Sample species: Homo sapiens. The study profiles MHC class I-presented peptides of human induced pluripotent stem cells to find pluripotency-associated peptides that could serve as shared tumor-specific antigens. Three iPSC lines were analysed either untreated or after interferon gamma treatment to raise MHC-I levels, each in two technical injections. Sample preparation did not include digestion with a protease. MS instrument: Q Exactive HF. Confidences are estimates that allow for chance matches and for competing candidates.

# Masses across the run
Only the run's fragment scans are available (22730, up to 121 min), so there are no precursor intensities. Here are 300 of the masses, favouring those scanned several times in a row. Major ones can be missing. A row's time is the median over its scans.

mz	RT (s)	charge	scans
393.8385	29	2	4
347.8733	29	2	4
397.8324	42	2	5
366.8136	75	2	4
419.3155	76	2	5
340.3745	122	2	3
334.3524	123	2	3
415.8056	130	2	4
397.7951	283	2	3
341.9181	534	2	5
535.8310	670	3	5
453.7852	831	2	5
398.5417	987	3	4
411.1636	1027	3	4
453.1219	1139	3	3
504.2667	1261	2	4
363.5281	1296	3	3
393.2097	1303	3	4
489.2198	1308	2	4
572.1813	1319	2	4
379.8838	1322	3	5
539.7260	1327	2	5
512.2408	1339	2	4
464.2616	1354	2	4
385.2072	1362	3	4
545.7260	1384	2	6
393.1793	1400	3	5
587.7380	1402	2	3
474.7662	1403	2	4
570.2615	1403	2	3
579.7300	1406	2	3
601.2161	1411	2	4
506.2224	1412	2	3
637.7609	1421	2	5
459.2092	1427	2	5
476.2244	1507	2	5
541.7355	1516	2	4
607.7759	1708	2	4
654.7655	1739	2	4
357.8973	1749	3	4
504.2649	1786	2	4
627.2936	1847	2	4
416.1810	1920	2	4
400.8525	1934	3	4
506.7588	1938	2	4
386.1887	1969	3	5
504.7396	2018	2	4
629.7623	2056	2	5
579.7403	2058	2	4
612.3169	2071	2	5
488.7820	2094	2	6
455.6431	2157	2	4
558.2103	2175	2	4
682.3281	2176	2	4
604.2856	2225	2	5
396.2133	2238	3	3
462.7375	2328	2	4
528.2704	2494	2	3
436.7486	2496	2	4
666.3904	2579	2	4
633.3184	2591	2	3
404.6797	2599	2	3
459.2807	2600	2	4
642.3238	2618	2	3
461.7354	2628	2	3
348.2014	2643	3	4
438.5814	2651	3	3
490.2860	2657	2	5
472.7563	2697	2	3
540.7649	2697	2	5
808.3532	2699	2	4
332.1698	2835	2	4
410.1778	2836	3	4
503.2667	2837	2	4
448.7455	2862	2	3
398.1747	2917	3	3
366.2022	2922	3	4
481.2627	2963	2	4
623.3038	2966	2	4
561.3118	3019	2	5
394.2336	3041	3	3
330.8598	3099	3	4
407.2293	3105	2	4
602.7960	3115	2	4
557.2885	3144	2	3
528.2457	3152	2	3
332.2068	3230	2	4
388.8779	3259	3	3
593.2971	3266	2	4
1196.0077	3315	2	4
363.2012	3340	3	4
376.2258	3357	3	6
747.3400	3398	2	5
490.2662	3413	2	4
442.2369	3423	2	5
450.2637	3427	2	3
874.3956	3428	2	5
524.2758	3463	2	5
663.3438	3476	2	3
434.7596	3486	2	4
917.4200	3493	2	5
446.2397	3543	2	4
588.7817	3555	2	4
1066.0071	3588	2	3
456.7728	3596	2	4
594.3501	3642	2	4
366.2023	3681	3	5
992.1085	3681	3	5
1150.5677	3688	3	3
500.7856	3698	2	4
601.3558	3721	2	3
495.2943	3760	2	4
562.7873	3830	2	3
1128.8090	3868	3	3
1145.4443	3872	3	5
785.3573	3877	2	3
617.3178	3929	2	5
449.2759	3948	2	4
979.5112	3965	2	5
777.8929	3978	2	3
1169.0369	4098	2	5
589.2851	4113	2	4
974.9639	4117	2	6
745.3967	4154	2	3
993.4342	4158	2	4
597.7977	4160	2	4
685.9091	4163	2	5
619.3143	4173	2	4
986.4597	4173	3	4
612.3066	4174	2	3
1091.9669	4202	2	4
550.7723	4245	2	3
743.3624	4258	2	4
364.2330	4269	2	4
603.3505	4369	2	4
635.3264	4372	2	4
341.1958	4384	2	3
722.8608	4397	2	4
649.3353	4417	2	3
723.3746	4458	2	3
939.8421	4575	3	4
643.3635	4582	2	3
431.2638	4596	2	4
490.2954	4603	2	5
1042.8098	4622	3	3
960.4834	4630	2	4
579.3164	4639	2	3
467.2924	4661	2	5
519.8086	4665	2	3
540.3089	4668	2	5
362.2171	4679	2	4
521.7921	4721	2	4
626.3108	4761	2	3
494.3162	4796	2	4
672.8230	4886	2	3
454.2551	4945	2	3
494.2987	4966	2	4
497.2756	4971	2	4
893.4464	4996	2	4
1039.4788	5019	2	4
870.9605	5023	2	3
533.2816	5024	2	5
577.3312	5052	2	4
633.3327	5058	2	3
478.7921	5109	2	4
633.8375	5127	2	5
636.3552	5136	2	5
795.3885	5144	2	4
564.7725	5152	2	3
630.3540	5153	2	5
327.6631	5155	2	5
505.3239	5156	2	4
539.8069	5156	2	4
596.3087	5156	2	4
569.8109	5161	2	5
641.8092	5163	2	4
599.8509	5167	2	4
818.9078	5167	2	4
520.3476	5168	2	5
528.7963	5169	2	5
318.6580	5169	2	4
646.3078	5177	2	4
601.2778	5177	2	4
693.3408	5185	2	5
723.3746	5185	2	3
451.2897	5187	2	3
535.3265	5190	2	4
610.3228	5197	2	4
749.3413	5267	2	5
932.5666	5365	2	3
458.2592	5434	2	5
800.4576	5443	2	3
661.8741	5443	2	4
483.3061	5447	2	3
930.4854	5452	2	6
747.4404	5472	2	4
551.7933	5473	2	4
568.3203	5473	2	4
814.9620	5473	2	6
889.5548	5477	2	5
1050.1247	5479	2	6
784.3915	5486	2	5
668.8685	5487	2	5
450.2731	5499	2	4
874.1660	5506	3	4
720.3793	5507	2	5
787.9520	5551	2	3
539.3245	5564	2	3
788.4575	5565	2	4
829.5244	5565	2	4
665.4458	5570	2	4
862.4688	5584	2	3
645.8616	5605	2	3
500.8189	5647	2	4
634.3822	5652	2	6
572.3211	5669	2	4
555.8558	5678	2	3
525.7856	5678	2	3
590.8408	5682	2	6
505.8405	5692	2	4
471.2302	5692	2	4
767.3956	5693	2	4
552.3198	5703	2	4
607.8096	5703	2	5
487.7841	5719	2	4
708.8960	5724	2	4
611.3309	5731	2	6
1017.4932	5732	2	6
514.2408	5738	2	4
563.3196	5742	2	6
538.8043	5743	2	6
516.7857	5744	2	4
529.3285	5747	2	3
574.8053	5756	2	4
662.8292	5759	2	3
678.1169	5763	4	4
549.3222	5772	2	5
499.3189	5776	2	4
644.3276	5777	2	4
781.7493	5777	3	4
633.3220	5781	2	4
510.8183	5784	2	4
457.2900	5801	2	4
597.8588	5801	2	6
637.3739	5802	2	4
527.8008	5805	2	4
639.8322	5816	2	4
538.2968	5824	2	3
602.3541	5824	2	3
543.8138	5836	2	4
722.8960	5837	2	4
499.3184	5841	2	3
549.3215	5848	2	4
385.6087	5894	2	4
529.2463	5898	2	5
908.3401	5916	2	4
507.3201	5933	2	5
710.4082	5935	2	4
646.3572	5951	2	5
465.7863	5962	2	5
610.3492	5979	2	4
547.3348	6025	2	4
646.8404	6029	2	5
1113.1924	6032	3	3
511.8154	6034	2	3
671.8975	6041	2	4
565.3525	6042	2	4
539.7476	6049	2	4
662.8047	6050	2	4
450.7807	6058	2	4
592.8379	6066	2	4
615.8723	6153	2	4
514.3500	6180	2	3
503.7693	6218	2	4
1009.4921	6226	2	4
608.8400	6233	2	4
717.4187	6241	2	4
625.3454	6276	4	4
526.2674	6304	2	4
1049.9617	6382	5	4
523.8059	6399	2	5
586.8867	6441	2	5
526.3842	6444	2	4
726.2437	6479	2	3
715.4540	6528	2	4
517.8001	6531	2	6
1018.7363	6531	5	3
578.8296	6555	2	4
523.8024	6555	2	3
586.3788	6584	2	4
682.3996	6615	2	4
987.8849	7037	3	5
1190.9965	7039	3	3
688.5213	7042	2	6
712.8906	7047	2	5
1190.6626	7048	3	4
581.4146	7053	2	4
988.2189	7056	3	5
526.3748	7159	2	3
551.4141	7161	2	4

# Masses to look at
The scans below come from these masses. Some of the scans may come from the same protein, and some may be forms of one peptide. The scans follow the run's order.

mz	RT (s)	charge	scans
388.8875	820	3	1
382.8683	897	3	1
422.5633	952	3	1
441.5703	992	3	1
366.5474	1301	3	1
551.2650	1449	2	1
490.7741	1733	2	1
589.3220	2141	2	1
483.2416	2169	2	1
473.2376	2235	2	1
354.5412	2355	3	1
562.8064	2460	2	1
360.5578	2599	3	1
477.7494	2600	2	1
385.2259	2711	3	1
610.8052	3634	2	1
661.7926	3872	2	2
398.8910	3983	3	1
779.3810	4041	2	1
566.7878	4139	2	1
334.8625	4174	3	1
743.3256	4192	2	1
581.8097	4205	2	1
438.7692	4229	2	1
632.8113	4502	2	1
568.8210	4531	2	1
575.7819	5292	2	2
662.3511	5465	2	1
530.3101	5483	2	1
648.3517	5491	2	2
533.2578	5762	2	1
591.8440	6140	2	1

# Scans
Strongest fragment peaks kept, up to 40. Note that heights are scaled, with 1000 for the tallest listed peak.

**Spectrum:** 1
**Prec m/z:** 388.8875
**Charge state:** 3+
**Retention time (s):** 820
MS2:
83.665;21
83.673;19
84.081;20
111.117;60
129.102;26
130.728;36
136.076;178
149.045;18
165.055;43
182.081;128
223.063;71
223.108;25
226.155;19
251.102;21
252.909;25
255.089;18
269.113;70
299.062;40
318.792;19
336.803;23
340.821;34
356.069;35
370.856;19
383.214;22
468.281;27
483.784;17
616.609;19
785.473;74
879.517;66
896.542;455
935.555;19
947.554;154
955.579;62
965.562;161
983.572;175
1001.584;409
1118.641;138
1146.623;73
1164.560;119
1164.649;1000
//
Best match: RKRETPKSY
Conf.: very likely
Alternative assignments: none found
Peak labels: {"immonium K-NH3": 84.081, "immonium Y": 136.076, "y1": 182.081, "y2-H2O": 251.102, "y2": 269.113, "parent-NH3+++": 383.214, "b8-NH3++": 483.784, "b7-NH3": 879.517, "b7": 896.542, "a8": 955.579, "b8-H2O": 965.562, "b8": 983.572, "parent": 1164.649}

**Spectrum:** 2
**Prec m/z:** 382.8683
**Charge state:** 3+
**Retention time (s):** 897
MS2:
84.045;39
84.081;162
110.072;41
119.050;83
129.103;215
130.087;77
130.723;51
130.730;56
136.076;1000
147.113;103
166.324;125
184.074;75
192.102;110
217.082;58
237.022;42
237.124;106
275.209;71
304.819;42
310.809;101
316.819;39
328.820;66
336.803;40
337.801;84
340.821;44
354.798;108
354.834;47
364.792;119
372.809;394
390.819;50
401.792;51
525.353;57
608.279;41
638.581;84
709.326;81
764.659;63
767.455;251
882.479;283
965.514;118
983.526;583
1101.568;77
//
Best match: YTDNQHLKK
Conf.: near certain
Alternative assignments: none found
Peak labels: {"immonium Q-NH3": 84.045, "immonium K-NH3": 84.081, "immonium H": 110.072, "y1-H2O": 129.103, "y1-NH3": 130.087, "immonium Y": 136.076, "y1": 147.113, "int(TD)": 217.082, "a2": 237.124, "y2": 275.209, "y4": 525.353, "y6": 767.455, "y7": 882.479, "y8-H2O": 965.514, "y8": 983.526}

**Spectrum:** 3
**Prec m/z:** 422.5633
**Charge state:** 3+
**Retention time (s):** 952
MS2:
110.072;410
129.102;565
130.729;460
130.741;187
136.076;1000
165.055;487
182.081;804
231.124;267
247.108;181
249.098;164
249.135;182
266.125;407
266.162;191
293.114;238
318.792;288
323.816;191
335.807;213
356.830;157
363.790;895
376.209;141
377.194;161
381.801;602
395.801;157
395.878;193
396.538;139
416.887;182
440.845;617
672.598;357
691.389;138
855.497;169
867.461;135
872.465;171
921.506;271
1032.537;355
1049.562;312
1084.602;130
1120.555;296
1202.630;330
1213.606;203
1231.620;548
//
Best match: KHQPHKVTQY
Conf.: very likely
Alternative assignments: none found
Peak labels: {"immonium H": 110.072, "immonium Y": 136.076, "y1": 182.081, "b2-NH3": 249.135, "b2": 266.162, "y2-NH3": 293.114, "b3-H2O": 376.209, "b3-NH3": 377.194, "parent-NH3+++": 416.887, "int(PHKVTQ)": 691.389, "b7": 855.497, "y7": 872.465, "b9": 1084.602, "y9-NH3": 1120.555}

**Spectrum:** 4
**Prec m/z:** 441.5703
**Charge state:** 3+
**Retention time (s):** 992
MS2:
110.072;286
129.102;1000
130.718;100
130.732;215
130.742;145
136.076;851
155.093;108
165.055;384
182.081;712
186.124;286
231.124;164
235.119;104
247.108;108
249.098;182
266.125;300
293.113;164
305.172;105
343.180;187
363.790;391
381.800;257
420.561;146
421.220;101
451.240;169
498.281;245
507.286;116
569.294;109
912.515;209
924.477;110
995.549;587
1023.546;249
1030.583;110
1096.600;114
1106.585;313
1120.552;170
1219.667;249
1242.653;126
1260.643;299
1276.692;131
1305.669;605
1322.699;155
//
Best match: GKHQPHKVTQY
Conf.: near certain
Alternative assignments: none found
Peak labels: {"immonium H": 110.072, "immonium Y": 136.076, "y1": 182.081, "b2": 186.124, "int(PH)": 235.119, "int(HQ)": 266.125, "y2-NH3": 293.113, "b3-H2O": 305.172, "b6++": 343.180, "b4": 451.240, "b9-H2O++": 498.281, "b9++": 507.286, "y9++": 569.294, "b8": 912.515, "b9-H2O": 995.549, "y9-NH3": 1120.552, "parent": 1322.699}

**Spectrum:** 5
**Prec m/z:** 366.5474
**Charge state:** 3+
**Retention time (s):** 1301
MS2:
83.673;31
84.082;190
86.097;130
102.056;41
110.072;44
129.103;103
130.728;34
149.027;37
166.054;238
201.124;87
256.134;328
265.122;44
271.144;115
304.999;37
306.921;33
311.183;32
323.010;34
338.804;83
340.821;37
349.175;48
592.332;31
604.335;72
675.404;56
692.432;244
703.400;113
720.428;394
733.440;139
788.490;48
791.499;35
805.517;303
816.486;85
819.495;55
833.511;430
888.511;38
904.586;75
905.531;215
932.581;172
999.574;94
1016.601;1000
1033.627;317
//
Best match: KQRAHVIVM(ox)
Conf.: near certain
Alternative assignments: none found
Peak labels: {"immonium K-NH3": 84.082, "immonium L/I": 86.097, "y1-CH4SO": 102.056, "immonium H": 110.072, "y1": 166.054, "y2-CH4SO": 201.124, "y2": 265.122, "b5++": 311.183, "b5-NH3": 604.335, "a6": 692.432, "b6-NH3": 703.400, "b6": 720.428, "a7": 805.517, "b7-NH3": 816.486, "b7": 833.511, "a8": 904.586, "y8-CH4SO": 905.531, "b8": 932.581}

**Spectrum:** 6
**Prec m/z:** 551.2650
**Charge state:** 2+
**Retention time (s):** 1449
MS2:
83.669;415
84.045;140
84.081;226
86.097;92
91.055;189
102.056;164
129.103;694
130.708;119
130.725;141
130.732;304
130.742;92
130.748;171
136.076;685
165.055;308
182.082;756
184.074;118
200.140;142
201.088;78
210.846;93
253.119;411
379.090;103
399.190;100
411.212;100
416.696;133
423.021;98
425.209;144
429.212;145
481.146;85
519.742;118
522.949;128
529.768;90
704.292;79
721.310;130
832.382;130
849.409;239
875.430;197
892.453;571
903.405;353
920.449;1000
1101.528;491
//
Best match: AKKDYNEAY
Conf.: very likely
Alternative assignments: none found
Peak labels: {"immonium E-H2O": 84.045, "immonium K-NH3": 84.081, "immonium E": 102.056, "immonium Y": 136.076, "y1": 182.082, "b2": 200.140, "int(EA)": 201.088, "y2": 253.119, "b7-NH3++": 416.696, "b7++": 425.209, "b7-NH3": 832.382, "b7": 849.409, "a8": 892.453, "b8": 920.449, "parent": 1101.528}

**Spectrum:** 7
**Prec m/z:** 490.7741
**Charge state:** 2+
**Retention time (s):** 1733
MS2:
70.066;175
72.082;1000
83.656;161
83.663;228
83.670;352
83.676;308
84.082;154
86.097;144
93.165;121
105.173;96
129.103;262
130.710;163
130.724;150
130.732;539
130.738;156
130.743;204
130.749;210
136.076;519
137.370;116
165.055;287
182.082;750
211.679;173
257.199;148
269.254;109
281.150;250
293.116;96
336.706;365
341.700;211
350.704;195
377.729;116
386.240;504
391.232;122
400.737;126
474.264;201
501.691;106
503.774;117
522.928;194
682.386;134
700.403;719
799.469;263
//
Best match: KKEGGTVVY
Conf.: near certain
Alternative assignments: none found
Peak labels: {"immonium V": 72.082, "immonium K-NH3": 84.082, "immonium Y": 136.076, "y1": 182.082, "b2": 257.199, "y2": 281.150, "b7-H2O++": 341.700, "b7++": 350.704, "b3": 386.240, "b8-H2O++": 391.232, "b7-H2O": 682.386, "b7": 700.403, "b8": 799.469}

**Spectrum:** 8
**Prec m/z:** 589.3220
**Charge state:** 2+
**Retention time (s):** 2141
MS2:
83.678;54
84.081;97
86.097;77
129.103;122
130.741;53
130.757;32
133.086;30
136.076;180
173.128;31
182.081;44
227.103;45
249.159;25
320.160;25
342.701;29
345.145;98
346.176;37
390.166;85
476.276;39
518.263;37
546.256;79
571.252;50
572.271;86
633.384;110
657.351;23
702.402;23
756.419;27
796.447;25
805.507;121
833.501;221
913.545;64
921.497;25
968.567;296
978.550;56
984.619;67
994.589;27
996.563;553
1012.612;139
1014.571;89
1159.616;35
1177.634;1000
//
Best match: RKYGKSLYY
Conf.: very likely
Alternative assignments: none found
Peak labels: {"immonium K-NH3": 84.081, "immonium L/I": 86.097, "immonium Y": 136.076, "y1": 182.081, "y2": 345.145, "b5": 633.384, "b6-H2O": 702.402, "a7": 805.507, "b7": 833.501, "a8": 968.567, "b8-H2O": 978.550, "b8": 996.563, "parent": 1177.634}

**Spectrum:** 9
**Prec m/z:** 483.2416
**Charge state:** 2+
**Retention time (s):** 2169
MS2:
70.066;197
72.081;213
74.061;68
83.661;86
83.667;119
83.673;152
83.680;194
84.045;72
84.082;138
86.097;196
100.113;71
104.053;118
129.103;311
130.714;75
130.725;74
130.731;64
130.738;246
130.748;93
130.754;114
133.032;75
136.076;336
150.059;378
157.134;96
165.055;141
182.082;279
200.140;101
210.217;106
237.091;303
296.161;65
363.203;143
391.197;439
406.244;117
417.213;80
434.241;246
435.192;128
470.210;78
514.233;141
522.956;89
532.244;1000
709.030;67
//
Best match: AKAYPPTSM
Conf.: near certain
Alternative assignments: none found
Peak labels: {"immonium P": 70.066, "immonium T": 74.061, "immonium K-NH3": 84.082, "immonium M": 104.053, "immonium Y": 136.076, "y1": 150.059, "b2": 200.140, "y2": 237.091, "int(PPT)": 296.161, "int(KAY)": 363.203, "a4": 406.244, "b4-NH3": 417.213, "b4": 434.241, "y4": 435.192, "y5-H2O": 514.233, "y5": 532.244}

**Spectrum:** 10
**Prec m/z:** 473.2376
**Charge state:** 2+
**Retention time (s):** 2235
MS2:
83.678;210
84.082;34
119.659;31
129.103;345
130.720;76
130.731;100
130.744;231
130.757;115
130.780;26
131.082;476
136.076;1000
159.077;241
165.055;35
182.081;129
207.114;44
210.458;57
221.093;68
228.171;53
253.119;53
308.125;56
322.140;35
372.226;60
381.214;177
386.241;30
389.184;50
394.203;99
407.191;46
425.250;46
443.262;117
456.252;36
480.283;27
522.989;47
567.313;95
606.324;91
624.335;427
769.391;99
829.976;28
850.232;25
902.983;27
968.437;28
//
Best match: SAYGSVKAY
Conf.: near certain
Alternative assignments: none found
Peak labels: {"immonium K-NH3": 84.082, "a2": 131.082, "immonium Y": 136.076, "b2": 159.077, "y1": 182.081, "int(YG)": 221.093, "int(VK)": 228.171, "y2": 253.119, "int(YGS)": 308.125, "b3": 322.140, "int(GSVK)": 372.226, "y3": 381.214, "int(SVKA)": 386.241, "y7++": 394.203, "int(YGSV)": 407.191, "y4": 480.283, "y5": 567.313, "y6-H2O": 606.324, "y6": 624.335, "y7-H2O": 769.391}

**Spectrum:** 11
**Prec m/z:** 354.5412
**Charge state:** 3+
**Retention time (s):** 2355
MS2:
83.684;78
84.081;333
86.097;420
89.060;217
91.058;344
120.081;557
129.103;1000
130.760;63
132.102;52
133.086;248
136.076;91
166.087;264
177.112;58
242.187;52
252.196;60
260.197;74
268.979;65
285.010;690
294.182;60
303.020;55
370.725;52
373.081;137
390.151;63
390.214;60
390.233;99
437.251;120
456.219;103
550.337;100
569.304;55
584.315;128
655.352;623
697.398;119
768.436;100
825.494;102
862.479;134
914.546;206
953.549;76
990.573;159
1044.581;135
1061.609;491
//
Best match: AKRPSDIKF
Conf.: near certain
Alternative assignments: none found
Peak labels: {"immonium K-NH3": 84.081, "immonium L/I": 86.097, "immonium F": 120.081, "y1": 166.087, "y2": 294.182, "int(RPSD)": 456.219, "b6": 655.352, "b7": 768.436, "y7": 862.479, "y8": 990.573, "parent": 1061.609}

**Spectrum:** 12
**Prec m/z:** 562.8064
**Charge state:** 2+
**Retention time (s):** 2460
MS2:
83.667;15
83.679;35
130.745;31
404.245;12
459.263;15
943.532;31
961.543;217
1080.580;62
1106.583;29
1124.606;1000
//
Best match: TSERTVLRY
Conf.: very likely
Alternative assignments: none found
Peak labels: {"y6++": 404.245, "b8": 943.532, "parent": 1124.606}

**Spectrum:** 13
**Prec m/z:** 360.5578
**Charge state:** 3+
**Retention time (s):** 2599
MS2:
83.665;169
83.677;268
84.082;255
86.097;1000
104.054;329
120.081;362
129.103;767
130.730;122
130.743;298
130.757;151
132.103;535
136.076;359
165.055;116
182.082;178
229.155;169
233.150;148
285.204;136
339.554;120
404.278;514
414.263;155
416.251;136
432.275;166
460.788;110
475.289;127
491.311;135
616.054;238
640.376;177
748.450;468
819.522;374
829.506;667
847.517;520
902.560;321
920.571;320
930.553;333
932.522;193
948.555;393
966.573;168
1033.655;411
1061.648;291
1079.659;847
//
Best match: RKFSTKVTL
Conf.: near certain
Alternative assignments: none found
Peak labels: {"immonium K-NH3": 84.082, "immonium L/I": 86.097, "immonium F": 120.081, "y1": 132.103, "y2": 233.150, "b2": 285.204, "a3": 404.278, "b3-H2O": 414.263, "int(STKV)": 416.251, "b3": 432.275, "b6": 748.450, "a7": 819.522, "b7-H2O": 829.506, "b7": 847.517, "b8-H2O": 930.553, "parent": 1079.659}

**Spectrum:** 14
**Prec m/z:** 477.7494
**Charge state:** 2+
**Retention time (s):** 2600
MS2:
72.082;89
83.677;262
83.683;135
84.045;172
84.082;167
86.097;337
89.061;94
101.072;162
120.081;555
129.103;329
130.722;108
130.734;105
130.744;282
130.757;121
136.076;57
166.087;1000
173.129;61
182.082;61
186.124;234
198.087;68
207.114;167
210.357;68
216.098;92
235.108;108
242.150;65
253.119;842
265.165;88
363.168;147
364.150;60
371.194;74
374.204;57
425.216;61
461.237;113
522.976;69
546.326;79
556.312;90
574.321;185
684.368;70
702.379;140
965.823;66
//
Best match: GKSTSIQSF
Conf.: near certain
Alternative assignments: none found
Peak labels: {"immonium Q-NH3": 84.045, "immonium K-NH3": 84.082, "immonium L/I": 86.097, "immonium Q": 101.072, "immonium F": 120.081, "y1": 166.087, "b2": 186.124, "int(QS-H2O)": 198.087, "int(QS)": 216.098, "y2-H2O": 235.108, "int(IQ)": 242.150, "y2": 253.119, "y3-H2O": 363.168, "y3-NH3": 364.150, "b4": 374.204, "b5": 461.237, "a6": 546.326, "b6-H2O": 556.312, "b6": 574.321, "b7-H2O": 684.368, "b7": 702.379}

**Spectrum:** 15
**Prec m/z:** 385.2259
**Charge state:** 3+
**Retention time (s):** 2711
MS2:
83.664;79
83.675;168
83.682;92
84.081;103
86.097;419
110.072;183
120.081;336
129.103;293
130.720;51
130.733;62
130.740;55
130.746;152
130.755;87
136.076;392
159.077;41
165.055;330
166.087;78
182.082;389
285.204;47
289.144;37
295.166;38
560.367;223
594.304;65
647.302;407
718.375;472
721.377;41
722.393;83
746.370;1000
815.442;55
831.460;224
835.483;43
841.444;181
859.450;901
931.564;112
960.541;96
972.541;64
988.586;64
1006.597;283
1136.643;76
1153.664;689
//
Best match: RKFKWGKGF
Conf.: very likely
Alternative assignments: none found
Peak labels: {"immonium K-NH3": 84.081, "immonium F": 120.081, "y1": 166.087, "b2": 285.204, "y5-NH3++": 289.144, "b4": 560.367, "y5": 594.304, "y6": 722.393, "b7": 931.564, "b8": 988.586, "parent": 1153.664}
Likely interfering peptide: HSERHVLLY, 3+, precursor 385.21. Ions: y1 182.082, y2 295.166, b5 647.302, b6 746.370, b7 859.450, b8 972.541

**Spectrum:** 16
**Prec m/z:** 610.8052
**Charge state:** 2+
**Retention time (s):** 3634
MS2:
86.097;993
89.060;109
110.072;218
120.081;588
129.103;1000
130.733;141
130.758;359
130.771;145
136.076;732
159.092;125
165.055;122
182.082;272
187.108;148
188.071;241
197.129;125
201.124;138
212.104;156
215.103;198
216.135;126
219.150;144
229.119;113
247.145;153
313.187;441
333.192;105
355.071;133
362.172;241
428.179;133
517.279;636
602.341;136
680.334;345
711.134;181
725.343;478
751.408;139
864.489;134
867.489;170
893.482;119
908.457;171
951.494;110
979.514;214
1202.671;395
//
Best match: NPTDIYPSKW
Conf.: very likely
Alternative assignments: none found
Peak labels: {"immonium L/I": 86.097, "immonium Y": 136.076, "immonium W": 159.092, "b2": 212.104, "int(PSK)": 313.187, "y2": 333.192, "b4": 428.179, "y4": 517.279, "y7": 908.457}

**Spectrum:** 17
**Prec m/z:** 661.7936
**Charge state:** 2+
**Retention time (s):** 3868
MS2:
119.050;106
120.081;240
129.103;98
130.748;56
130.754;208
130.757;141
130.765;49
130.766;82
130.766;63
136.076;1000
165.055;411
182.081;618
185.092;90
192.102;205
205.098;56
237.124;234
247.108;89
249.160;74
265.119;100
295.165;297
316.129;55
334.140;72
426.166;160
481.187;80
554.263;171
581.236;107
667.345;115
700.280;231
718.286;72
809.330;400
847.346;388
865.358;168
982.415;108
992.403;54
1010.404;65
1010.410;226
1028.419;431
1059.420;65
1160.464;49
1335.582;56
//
Best match: ETDEKDFYLY
Conf.: very likely
Alternative assignments: none found
Peak labels: {"immonium F": 120.081, "immonium Y": 136.076, "y1": 182.081, "y2": 295.165, "int(DFY)": 426.166, "int(KDFY)": 554.263, "b6-H2O": 700.280, "b6": 718.286, "b7-H2O": 847.346, "b7": 865.358, "b8-H2O": 1010.410, "b8": 1028.419}

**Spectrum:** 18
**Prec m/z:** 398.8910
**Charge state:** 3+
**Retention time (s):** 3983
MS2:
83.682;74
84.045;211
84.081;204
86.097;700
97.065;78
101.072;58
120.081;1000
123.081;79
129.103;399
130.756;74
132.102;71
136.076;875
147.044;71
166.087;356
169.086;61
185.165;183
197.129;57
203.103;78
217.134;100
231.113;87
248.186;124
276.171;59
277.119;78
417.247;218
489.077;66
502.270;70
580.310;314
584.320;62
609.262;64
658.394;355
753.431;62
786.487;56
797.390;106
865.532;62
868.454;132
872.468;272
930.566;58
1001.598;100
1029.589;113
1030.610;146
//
Best match: KLMELYERL
Conf.: near certain
Alternative assignments: none found
Peak labels: {"immonium E-H2O": 84.045, "immonium K-NH3": 84.081, "immonium L/I": 86.097, "y1": 132.102, "immonium Y": 136.076, "y3": 417.247, "b4": 502.270, "y4": 580.310}

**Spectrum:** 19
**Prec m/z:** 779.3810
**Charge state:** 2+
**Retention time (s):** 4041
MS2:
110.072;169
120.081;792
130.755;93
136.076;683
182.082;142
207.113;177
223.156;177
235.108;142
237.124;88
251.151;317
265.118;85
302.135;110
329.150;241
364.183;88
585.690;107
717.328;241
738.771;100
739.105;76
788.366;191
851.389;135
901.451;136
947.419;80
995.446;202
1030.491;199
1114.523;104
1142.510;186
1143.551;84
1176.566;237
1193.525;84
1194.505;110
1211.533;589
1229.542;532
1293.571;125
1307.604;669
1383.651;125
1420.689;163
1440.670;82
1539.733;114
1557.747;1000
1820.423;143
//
Best match: HLMSESEWRNLGV
Conf.: very likely
Alternative assignments: none found
Peak labels: {"immonium H": 110.072, "a2": 223.156, "b2": 251.151, "b3-H2O": 364.183, "y10": 1176.566, "y11": 1307.604, "b11": 1383.651, "y12": 1420.689, "b12": 1440.670, "parent": 1557.747}

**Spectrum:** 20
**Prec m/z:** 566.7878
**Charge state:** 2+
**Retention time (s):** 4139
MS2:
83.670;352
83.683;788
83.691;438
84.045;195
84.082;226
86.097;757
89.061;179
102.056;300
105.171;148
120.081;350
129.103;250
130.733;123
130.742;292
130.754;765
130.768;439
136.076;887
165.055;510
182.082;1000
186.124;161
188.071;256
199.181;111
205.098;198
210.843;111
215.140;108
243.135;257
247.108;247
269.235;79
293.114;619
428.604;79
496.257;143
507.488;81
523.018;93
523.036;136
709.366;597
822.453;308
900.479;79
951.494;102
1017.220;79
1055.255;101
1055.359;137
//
Best match: GKYFGGVLEY
Conf.: near certain
Alternative assignments: none found
Peak labels: {"immonium E-H2O": 84.045, "immonium K-NH3": 84.082, "immonium L/I": 86.097, "immonium E": 102.056, "immonium F": 120.081, "immonium Y": 136.076, "y1": 182.082, "b2": 186.124, "int(FG)": 205.098, "int(LE-CO)": 215.140, "int(LE)": 243.135, "y2-H2O": 293.114, "b4": 496.257, "b7": 709.366, "b8": 822.453, "b9": 951.494}

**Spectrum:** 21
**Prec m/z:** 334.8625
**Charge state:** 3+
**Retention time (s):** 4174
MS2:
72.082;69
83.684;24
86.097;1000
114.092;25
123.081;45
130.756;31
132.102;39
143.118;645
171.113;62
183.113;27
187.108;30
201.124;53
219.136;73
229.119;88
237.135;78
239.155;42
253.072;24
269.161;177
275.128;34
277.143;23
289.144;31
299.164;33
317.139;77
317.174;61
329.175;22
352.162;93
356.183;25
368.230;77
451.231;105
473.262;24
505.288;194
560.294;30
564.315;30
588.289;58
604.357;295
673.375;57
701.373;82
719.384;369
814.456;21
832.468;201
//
Best match: GLIDVHVHL
Conf.: near certain
Alternative assignments: none found
Peak labels: {"immonium V": 72.082, "immonium L/I": 86.097, "y1-H2O": 114.092, "y1": 132.102, "a2": 143.118, "b2": 171.113, "int(ID-CO)": 201.124, "int(ID)": 229.119, "int(VH)": 237.135, "y2": 269.161, "int(DVH)": 352.162, "y3": 368.230, "int(DVHV)": 451.231, "int(VHVH)": 473.262, "y4": 505.288, "y5": 604.357, "y6-H2O": 701.373, "y6": 719.384, "y7-H2O": 814.456, "y7": 832.468}

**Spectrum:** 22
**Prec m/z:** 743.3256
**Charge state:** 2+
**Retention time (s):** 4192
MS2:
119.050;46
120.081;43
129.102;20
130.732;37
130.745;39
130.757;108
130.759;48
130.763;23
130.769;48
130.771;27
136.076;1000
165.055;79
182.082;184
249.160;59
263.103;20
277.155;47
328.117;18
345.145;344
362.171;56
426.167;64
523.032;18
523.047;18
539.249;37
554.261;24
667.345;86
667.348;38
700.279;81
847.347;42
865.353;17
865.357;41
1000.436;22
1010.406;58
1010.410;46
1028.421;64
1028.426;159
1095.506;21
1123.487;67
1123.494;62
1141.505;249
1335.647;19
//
Compared with scan 17, this peptide measures about 163.06 Da heavier. Shared peaks include that scan's b7, b8 and y1.
Best match: ETDEKDFYLYY
Conf.: very likely
Alternative assignments: none found
Peak labels: {"immonium F": 120.081, "immonium Y": 136.076, "y1": 182.082, "int(YL-CO)": 249.160, "int(DF)": 263.103, "int(YL)": 277.155, "b3-H2O": 328.117, "y2": 345.145, "int(DFY)": 426.167, "int(DFYL)": 539.249, "int(KDFY)": 554.261, "b6-H2O": 700.279, "b7-H2O": 847.347, "b7": 865.357, "b8-H2O": 1010.410, "b8": 1028.421, "b9-H2O": 1123.494, "b9": 1141.505}

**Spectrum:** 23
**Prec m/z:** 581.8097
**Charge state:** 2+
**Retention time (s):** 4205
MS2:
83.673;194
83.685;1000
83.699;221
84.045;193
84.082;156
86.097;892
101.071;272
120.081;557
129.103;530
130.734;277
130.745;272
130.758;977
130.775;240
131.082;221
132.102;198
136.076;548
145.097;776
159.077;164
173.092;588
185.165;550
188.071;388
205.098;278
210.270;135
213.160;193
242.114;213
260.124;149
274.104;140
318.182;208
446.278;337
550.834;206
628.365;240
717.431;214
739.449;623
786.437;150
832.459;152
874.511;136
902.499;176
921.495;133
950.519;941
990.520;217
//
Best match: TASADGTIKLW
Conf.: near certain
Alternative assignments: none found
Peak labels: {"immonium K-NH3": 84.082, "immonium L/I": 86.097, "a2": 145.097, "b2": 173.092, "y1": 205.098, "b3-H2O": 242.114, "b3": 260.124, "int(SAD)": 274.104, "y2": 318.182, "y3": 446.278, "y6": 717.431, "y7": 832.459, "y9": 990.520}

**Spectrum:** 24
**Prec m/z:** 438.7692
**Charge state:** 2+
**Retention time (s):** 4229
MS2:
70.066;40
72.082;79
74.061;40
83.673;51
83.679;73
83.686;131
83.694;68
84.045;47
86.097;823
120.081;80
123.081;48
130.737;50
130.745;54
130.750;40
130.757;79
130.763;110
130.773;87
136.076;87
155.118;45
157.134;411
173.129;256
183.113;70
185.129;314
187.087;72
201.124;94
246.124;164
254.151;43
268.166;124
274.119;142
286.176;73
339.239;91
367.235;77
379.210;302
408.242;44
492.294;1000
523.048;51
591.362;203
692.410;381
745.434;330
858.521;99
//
Best match: LATVLGRF
Conf.: near certain
Alternative assignments: none found
Peak labels: {"immonium V": 72.082, "immonium T": 74.061, "immonium L/I": 86.097, "immonium F": 120.081, "a2": 157.134, "int(TV-CO)": 173.129, "int(TV-H2O)": 183.113, "b2": 185.129, "int(TV)": 201.124, "b3-H2O": 268.166, "b3": 286.176, "b4-H2O": 367.235, "y3": 379.210, "y4": 492.294, "y5": 591.362, "y6": 692.410, "y7-H2O": 745.434}

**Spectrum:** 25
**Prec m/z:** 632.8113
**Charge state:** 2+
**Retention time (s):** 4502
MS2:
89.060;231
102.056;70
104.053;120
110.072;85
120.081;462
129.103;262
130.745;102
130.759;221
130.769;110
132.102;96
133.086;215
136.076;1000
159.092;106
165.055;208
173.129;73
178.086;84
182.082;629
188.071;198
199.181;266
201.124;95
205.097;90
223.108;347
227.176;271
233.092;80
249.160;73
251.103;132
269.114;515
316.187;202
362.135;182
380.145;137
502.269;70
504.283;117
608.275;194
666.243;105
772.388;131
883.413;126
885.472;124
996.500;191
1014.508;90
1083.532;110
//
Best match: YSEIKDFLSY
Conf.: near certain
Alternative assignments: none found
Peak labels: {"immonium E": 102.056, "immonium F": 120.081, "immonium Y": 136.076, "int(LS-CO)": 173.129, "y1": 182.082, "int(LS)": 201.124, "a2": 223.108, "b2-H2O": 233.092, "b2": 251.103, "y2": 269.114, "b3-H2O": 362.135, "b3": 380.145, "int(IKDF)": 504.283, "y6": 772.388, "b7": 883.413, "y7": 885.472, "b8": 996.500, "y8": 1014.508, "b9": 1083.532}

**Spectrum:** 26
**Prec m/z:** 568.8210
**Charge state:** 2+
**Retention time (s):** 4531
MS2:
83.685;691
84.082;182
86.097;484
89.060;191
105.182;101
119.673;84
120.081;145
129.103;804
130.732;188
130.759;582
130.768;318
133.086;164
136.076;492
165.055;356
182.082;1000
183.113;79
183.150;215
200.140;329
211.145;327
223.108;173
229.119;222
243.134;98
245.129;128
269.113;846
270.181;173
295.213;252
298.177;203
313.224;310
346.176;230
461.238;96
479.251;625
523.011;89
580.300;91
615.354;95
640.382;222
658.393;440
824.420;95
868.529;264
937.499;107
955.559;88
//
Best match: AKLPFTPLSY
Conf.: near certain
Alternative assignments: none found
Peak labels: {"immonium K-NH3": 84.082, "immonium L/I": 86.097, "immonium F": 120.081, "immonium Y": 136.076, "y1": 182.082, "b2-NH3": 183.113, "int(LP-CO)": 183.150, "b2": 200.140, "int(LP)": 211.145, "int(PF)": 245.129, "y2": 269.113, "b3-H2O": 295.213, "int(PLS)": 298.177, "b3": 313.224, "int(PFT)": 346.176, "y4-H2O": 461.238, "y4": 479.251, "y5": 580.300, "b6-H2O": 640.382, "b6": 658.393, "y7": 824.420, "b8": 868.529, "y8": 937.499, "b9": 955.559}

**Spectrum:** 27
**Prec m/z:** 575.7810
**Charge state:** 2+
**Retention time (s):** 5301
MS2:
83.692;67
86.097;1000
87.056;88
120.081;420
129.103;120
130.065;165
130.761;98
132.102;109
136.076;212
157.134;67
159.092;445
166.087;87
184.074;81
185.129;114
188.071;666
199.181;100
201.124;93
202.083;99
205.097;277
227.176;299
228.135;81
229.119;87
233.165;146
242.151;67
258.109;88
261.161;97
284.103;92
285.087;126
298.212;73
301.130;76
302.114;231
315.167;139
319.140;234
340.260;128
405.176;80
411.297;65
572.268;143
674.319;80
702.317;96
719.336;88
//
Best match: NSLQEFINW
Conf.: near certain
Alternative assignments: none found
Peak labels: {"immonium L/I": 86.097, "a1": 87.056, "immonium F": 120.081, "immonium W": 159.092, "b2-H2O": 184.074, "int(SL)": 201.124, "b2": 202.083, "y1": 205.097, "int(IN)": 228.135, "int(FI-CO)": 233.165, "int(LQ)": 242.151, "int(QE)": 258.109, "int(FI)": 261.161, "y2-H2O": 301.130, "y2-NH3": 302.114, "b3": 315.167, "y2": 319.140, "int(QEF)": 405.176, "b5": 572.268, "b6-NH3": 702.317, "b6": 719.336}

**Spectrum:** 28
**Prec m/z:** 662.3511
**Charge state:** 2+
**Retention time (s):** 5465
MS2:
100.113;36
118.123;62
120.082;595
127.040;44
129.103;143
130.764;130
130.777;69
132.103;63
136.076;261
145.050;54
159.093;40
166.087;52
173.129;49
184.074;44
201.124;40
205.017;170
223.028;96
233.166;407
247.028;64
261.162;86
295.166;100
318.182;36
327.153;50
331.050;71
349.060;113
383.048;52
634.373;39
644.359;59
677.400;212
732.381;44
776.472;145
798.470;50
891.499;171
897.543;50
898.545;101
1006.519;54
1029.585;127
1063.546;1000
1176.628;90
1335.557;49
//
Best match: FLGDDVFLREL
Conf.: near certain
Alternative assignments: none found
Peak labels: {"immonium F": 120.082, "y1": 132.103, "a2": 233.166, "b2": 261.162, "b3": 318.182, "y5": 677.400, "y6": 776.472, "y7": 891.499, "y8": 1006.519, "b9": 1063.546, "y10": 1176.628}

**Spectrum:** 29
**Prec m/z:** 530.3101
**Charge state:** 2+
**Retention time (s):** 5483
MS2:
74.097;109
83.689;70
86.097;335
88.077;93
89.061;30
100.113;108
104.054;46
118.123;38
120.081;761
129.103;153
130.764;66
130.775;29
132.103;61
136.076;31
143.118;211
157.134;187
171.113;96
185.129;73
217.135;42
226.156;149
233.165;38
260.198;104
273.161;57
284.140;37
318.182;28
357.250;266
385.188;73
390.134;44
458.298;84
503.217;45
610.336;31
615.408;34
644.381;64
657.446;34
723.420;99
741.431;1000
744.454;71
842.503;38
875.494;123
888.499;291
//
Best match: ALMEEILKL
Conf.: near certain
Alternative assignments: none found
Peak labels: {"immonium L/I": 86.097, "immonium M": 104.054, "y1": 132.103, "a2": 157.134, "b2": 185.129, "y2": 260.198, "y5": 615.408, "y6": 744.454, "y7": 875.494}
Likely interfering peptide: GLFPWTPKL, 2+, precursor 529.81. Ions: b2 171.113, b3 318.182, y3 357.250, y4 458.298, y5 644.381, y6 741.431, y7 888.499

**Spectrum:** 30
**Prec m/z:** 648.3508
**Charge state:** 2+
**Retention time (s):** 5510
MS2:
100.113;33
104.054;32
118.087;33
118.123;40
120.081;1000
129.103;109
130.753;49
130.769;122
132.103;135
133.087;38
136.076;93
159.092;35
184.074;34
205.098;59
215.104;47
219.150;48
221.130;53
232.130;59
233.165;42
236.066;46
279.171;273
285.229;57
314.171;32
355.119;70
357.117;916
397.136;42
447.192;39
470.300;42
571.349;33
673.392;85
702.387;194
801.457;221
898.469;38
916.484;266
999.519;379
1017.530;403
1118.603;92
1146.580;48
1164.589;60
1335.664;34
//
Best match: KLLDTMVDTFL
Conf.: near certain
Alternative assignments: none found
Peak labels: {"immonium M": 104.054, "immonium F": 120.081, "y1": 132.103, "int(VD)": 215.104, "y2": 279.171, "int(DTMV)": 447.192, "b4": 470.300, "b5": 571.349, "b6": 702.387, "b7": 801.457, "b8-H2O": 898.469, "b8": 916.484, "b9-H2O": 999.519, "b9": 1017.530, "b10-H2O": 1146.580}

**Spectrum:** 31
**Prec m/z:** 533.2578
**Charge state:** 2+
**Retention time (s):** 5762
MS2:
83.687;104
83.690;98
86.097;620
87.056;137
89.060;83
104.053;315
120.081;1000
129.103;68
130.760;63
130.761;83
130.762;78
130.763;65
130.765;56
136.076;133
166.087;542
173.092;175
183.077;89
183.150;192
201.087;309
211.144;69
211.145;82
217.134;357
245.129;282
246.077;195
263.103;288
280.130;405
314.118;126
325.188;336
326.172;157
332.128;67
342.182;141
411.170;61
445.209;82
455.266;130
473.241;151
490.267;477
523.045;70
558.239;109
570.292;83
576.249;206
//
Best match: EAMPFPLNF
Conf.: near certain
Alternative assignments: none found
Peak labels: {"immonium L/I": 86.097, "immonium N": 87.056, "immonium M": 104.053, "immonium F": 120.081, "y1": 166.087, "a2": 173.092, "b2-H2O": 183.077, "int(PL-CO)": 183.150, "b2": 201.087, "int(PL)": 211.145, "int(PF-CO)": 217.134, "int(PF)": 245.129, "y2-NH3": 263.103, "y2": 280.130, "b3-H2O": 314.118, "int(PLN)": 325.188, "b3": 332.128, "int(PFP)": 342.182, "b4-H2O": 411.170, "int(PFPL)": 455.266, "y4-NH3": 473.241, "y4": 490.267, "b5-H2O": 558.239, "b5": 576.249}

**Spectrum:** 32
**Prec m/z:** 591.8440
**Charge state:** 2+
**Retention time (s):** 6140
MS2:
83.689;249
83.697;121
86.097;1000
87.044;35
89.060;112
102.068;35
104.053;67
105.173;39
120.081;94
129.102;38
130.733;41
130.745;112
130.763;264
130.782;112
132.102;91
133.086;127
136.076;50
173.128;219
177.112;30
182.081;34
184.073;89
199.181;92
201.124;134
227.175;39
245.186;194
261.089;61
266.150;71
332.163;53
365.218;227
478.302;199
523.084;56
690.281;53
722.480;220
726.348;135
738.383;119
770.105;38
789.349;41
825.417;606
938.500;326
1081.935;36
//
Best match: SLMEPPAVLLL
Conf.: near certain
Alternative assignments: none found
Peak labels: {"immonium L/I": 86.097, "immonium M": 104.053, "y1": 132.102, "a2": 173.128, "b2": 201.124, "y2-H2O": 227.175, "y2": 245.186, "int(ME)": 261.089, "int(PPA)": 266.150, "b3": 332.163, "int(PPAV)": 365.218, "int(PPAVL)": 478.302, "y7": 722.480, "b7": 726.348, "b8": 825.417, "b9": 938.500}

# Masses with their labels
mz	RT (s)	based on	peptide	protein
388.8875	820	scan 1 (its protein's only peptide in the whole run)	RKRETPKSY	CDK12 (rests on one peptide)
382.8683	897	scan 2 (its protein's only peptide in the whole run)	YTDNQHLKK	CDK5RAP2 (rests on one peptide)
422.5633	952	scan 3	KHQPHKVTQY	RPL36A (or a close relative)
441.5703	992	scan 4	GKHQPHKVTQY	RPL36A (or a close relative)
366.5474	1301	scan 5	KQRAHVIVM(ox)	VCP
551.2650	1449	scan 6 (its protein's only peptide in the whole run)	AKKDYNEAY	DNAJC7 (rests on one peptide)
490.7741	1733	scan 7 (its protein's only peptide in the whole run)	KKEGGTVVY	ALDH7A1 (rests on one peptide)
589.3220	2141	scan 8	RKYGKSLYY	ANXA2 (or a close relative)
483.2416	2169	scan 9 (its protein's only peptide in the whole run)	AKAYPPTSM	NAXE (rests on one peptide)
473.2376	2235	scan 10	SAYGSVKAY	ANXA2 (or a close relative)
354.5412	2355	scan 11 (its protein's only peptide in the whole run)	AKRPSDIKF	FARSB (rests on one peptide)
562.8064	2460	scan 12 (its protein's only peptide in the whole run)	TSERTVLRY	DHX16 (rests on one peptide)
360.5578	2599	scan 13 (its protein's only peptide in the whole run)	RKFSTKVTL	CDH1 (rests on one peptide)
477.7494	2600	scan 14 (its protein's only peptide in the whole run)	GKSTSIQSF	PLS3 (rests on one peptide)
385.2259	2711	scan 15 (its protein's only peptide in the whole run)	RKFKWGKGF	TSR3 (rests on one peptide)
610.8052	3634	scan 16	NPTDIYPSKW	TSC2
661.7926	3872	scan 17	ETDEKDFYLY	DDX24
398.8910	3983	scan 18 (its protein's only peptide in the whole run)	KLMELYERL	ABCF2 (rests on one peptide)
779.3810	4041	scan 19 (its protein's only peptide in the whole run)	HLMSESEWRNLGV	CKS1B (rests on one peptide)
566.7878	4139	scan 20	GKYFGGVLEY	RHOBTB3
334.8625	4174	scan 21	GLIDVHVHL	CAD
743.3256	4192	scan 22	ETDEKDFYLYY	DDX24
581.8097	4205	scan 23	TASADGTIKLW	TBL3
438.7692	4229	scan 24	LATVLGRF	CAD
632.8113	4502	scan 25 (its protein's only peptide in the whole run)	YSEIKDFLSY	DCLRE1C (rests on one peptide)
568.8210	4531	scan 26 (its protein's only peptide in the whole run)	AKLPFTPLSY	TMCO1 (rests on one peptide)
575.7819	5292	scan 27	NSLQEFINW	MACF1
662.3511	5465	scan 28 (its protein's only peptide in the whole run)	FLGDDVFLREL	PYGL (rests on one peptide)
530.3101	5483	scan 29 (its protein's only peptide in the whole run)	ALMEEILKL	BICD1 (or a close relative) (rests on one peptide)
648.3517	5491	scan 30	KLLDTMVDTFL	PMF1
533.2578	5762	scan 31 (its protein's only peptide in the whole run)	EAMPFPLNF	MTX1 (rests on one peptide)
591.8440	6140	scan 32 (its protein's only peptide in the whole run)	SLMEPPAVLLL	CCNA1 (rests on one peptide)

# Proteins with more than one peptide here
- Scans 3 and 4: 2 peptides of Large ribosomal subunit protein eL42 (RPL36A, P83881). These scans cover residues 16-26 of its 106 residues. Each could also come from a close relative.
- Scans 8 and 10: 2 peptides of Annexin A2 (ANXA2, P07355). These scans cover residues 22-30 and 309-317 of its 339 residues. Each could also come from a close relative.
- Scans 17 and 22: 2 peptides of ATP-dependent RNA helicase DDX24 (DDX24, Q9GZR7). These scans cover residues 571-581 of its 859 residues.
- Scans 21 and 24: 2 peptides of Multifunctional protein CAD (CAD, P27708). These scans cover residues 1466-1474 and 2218-2225 of its 2225 residues.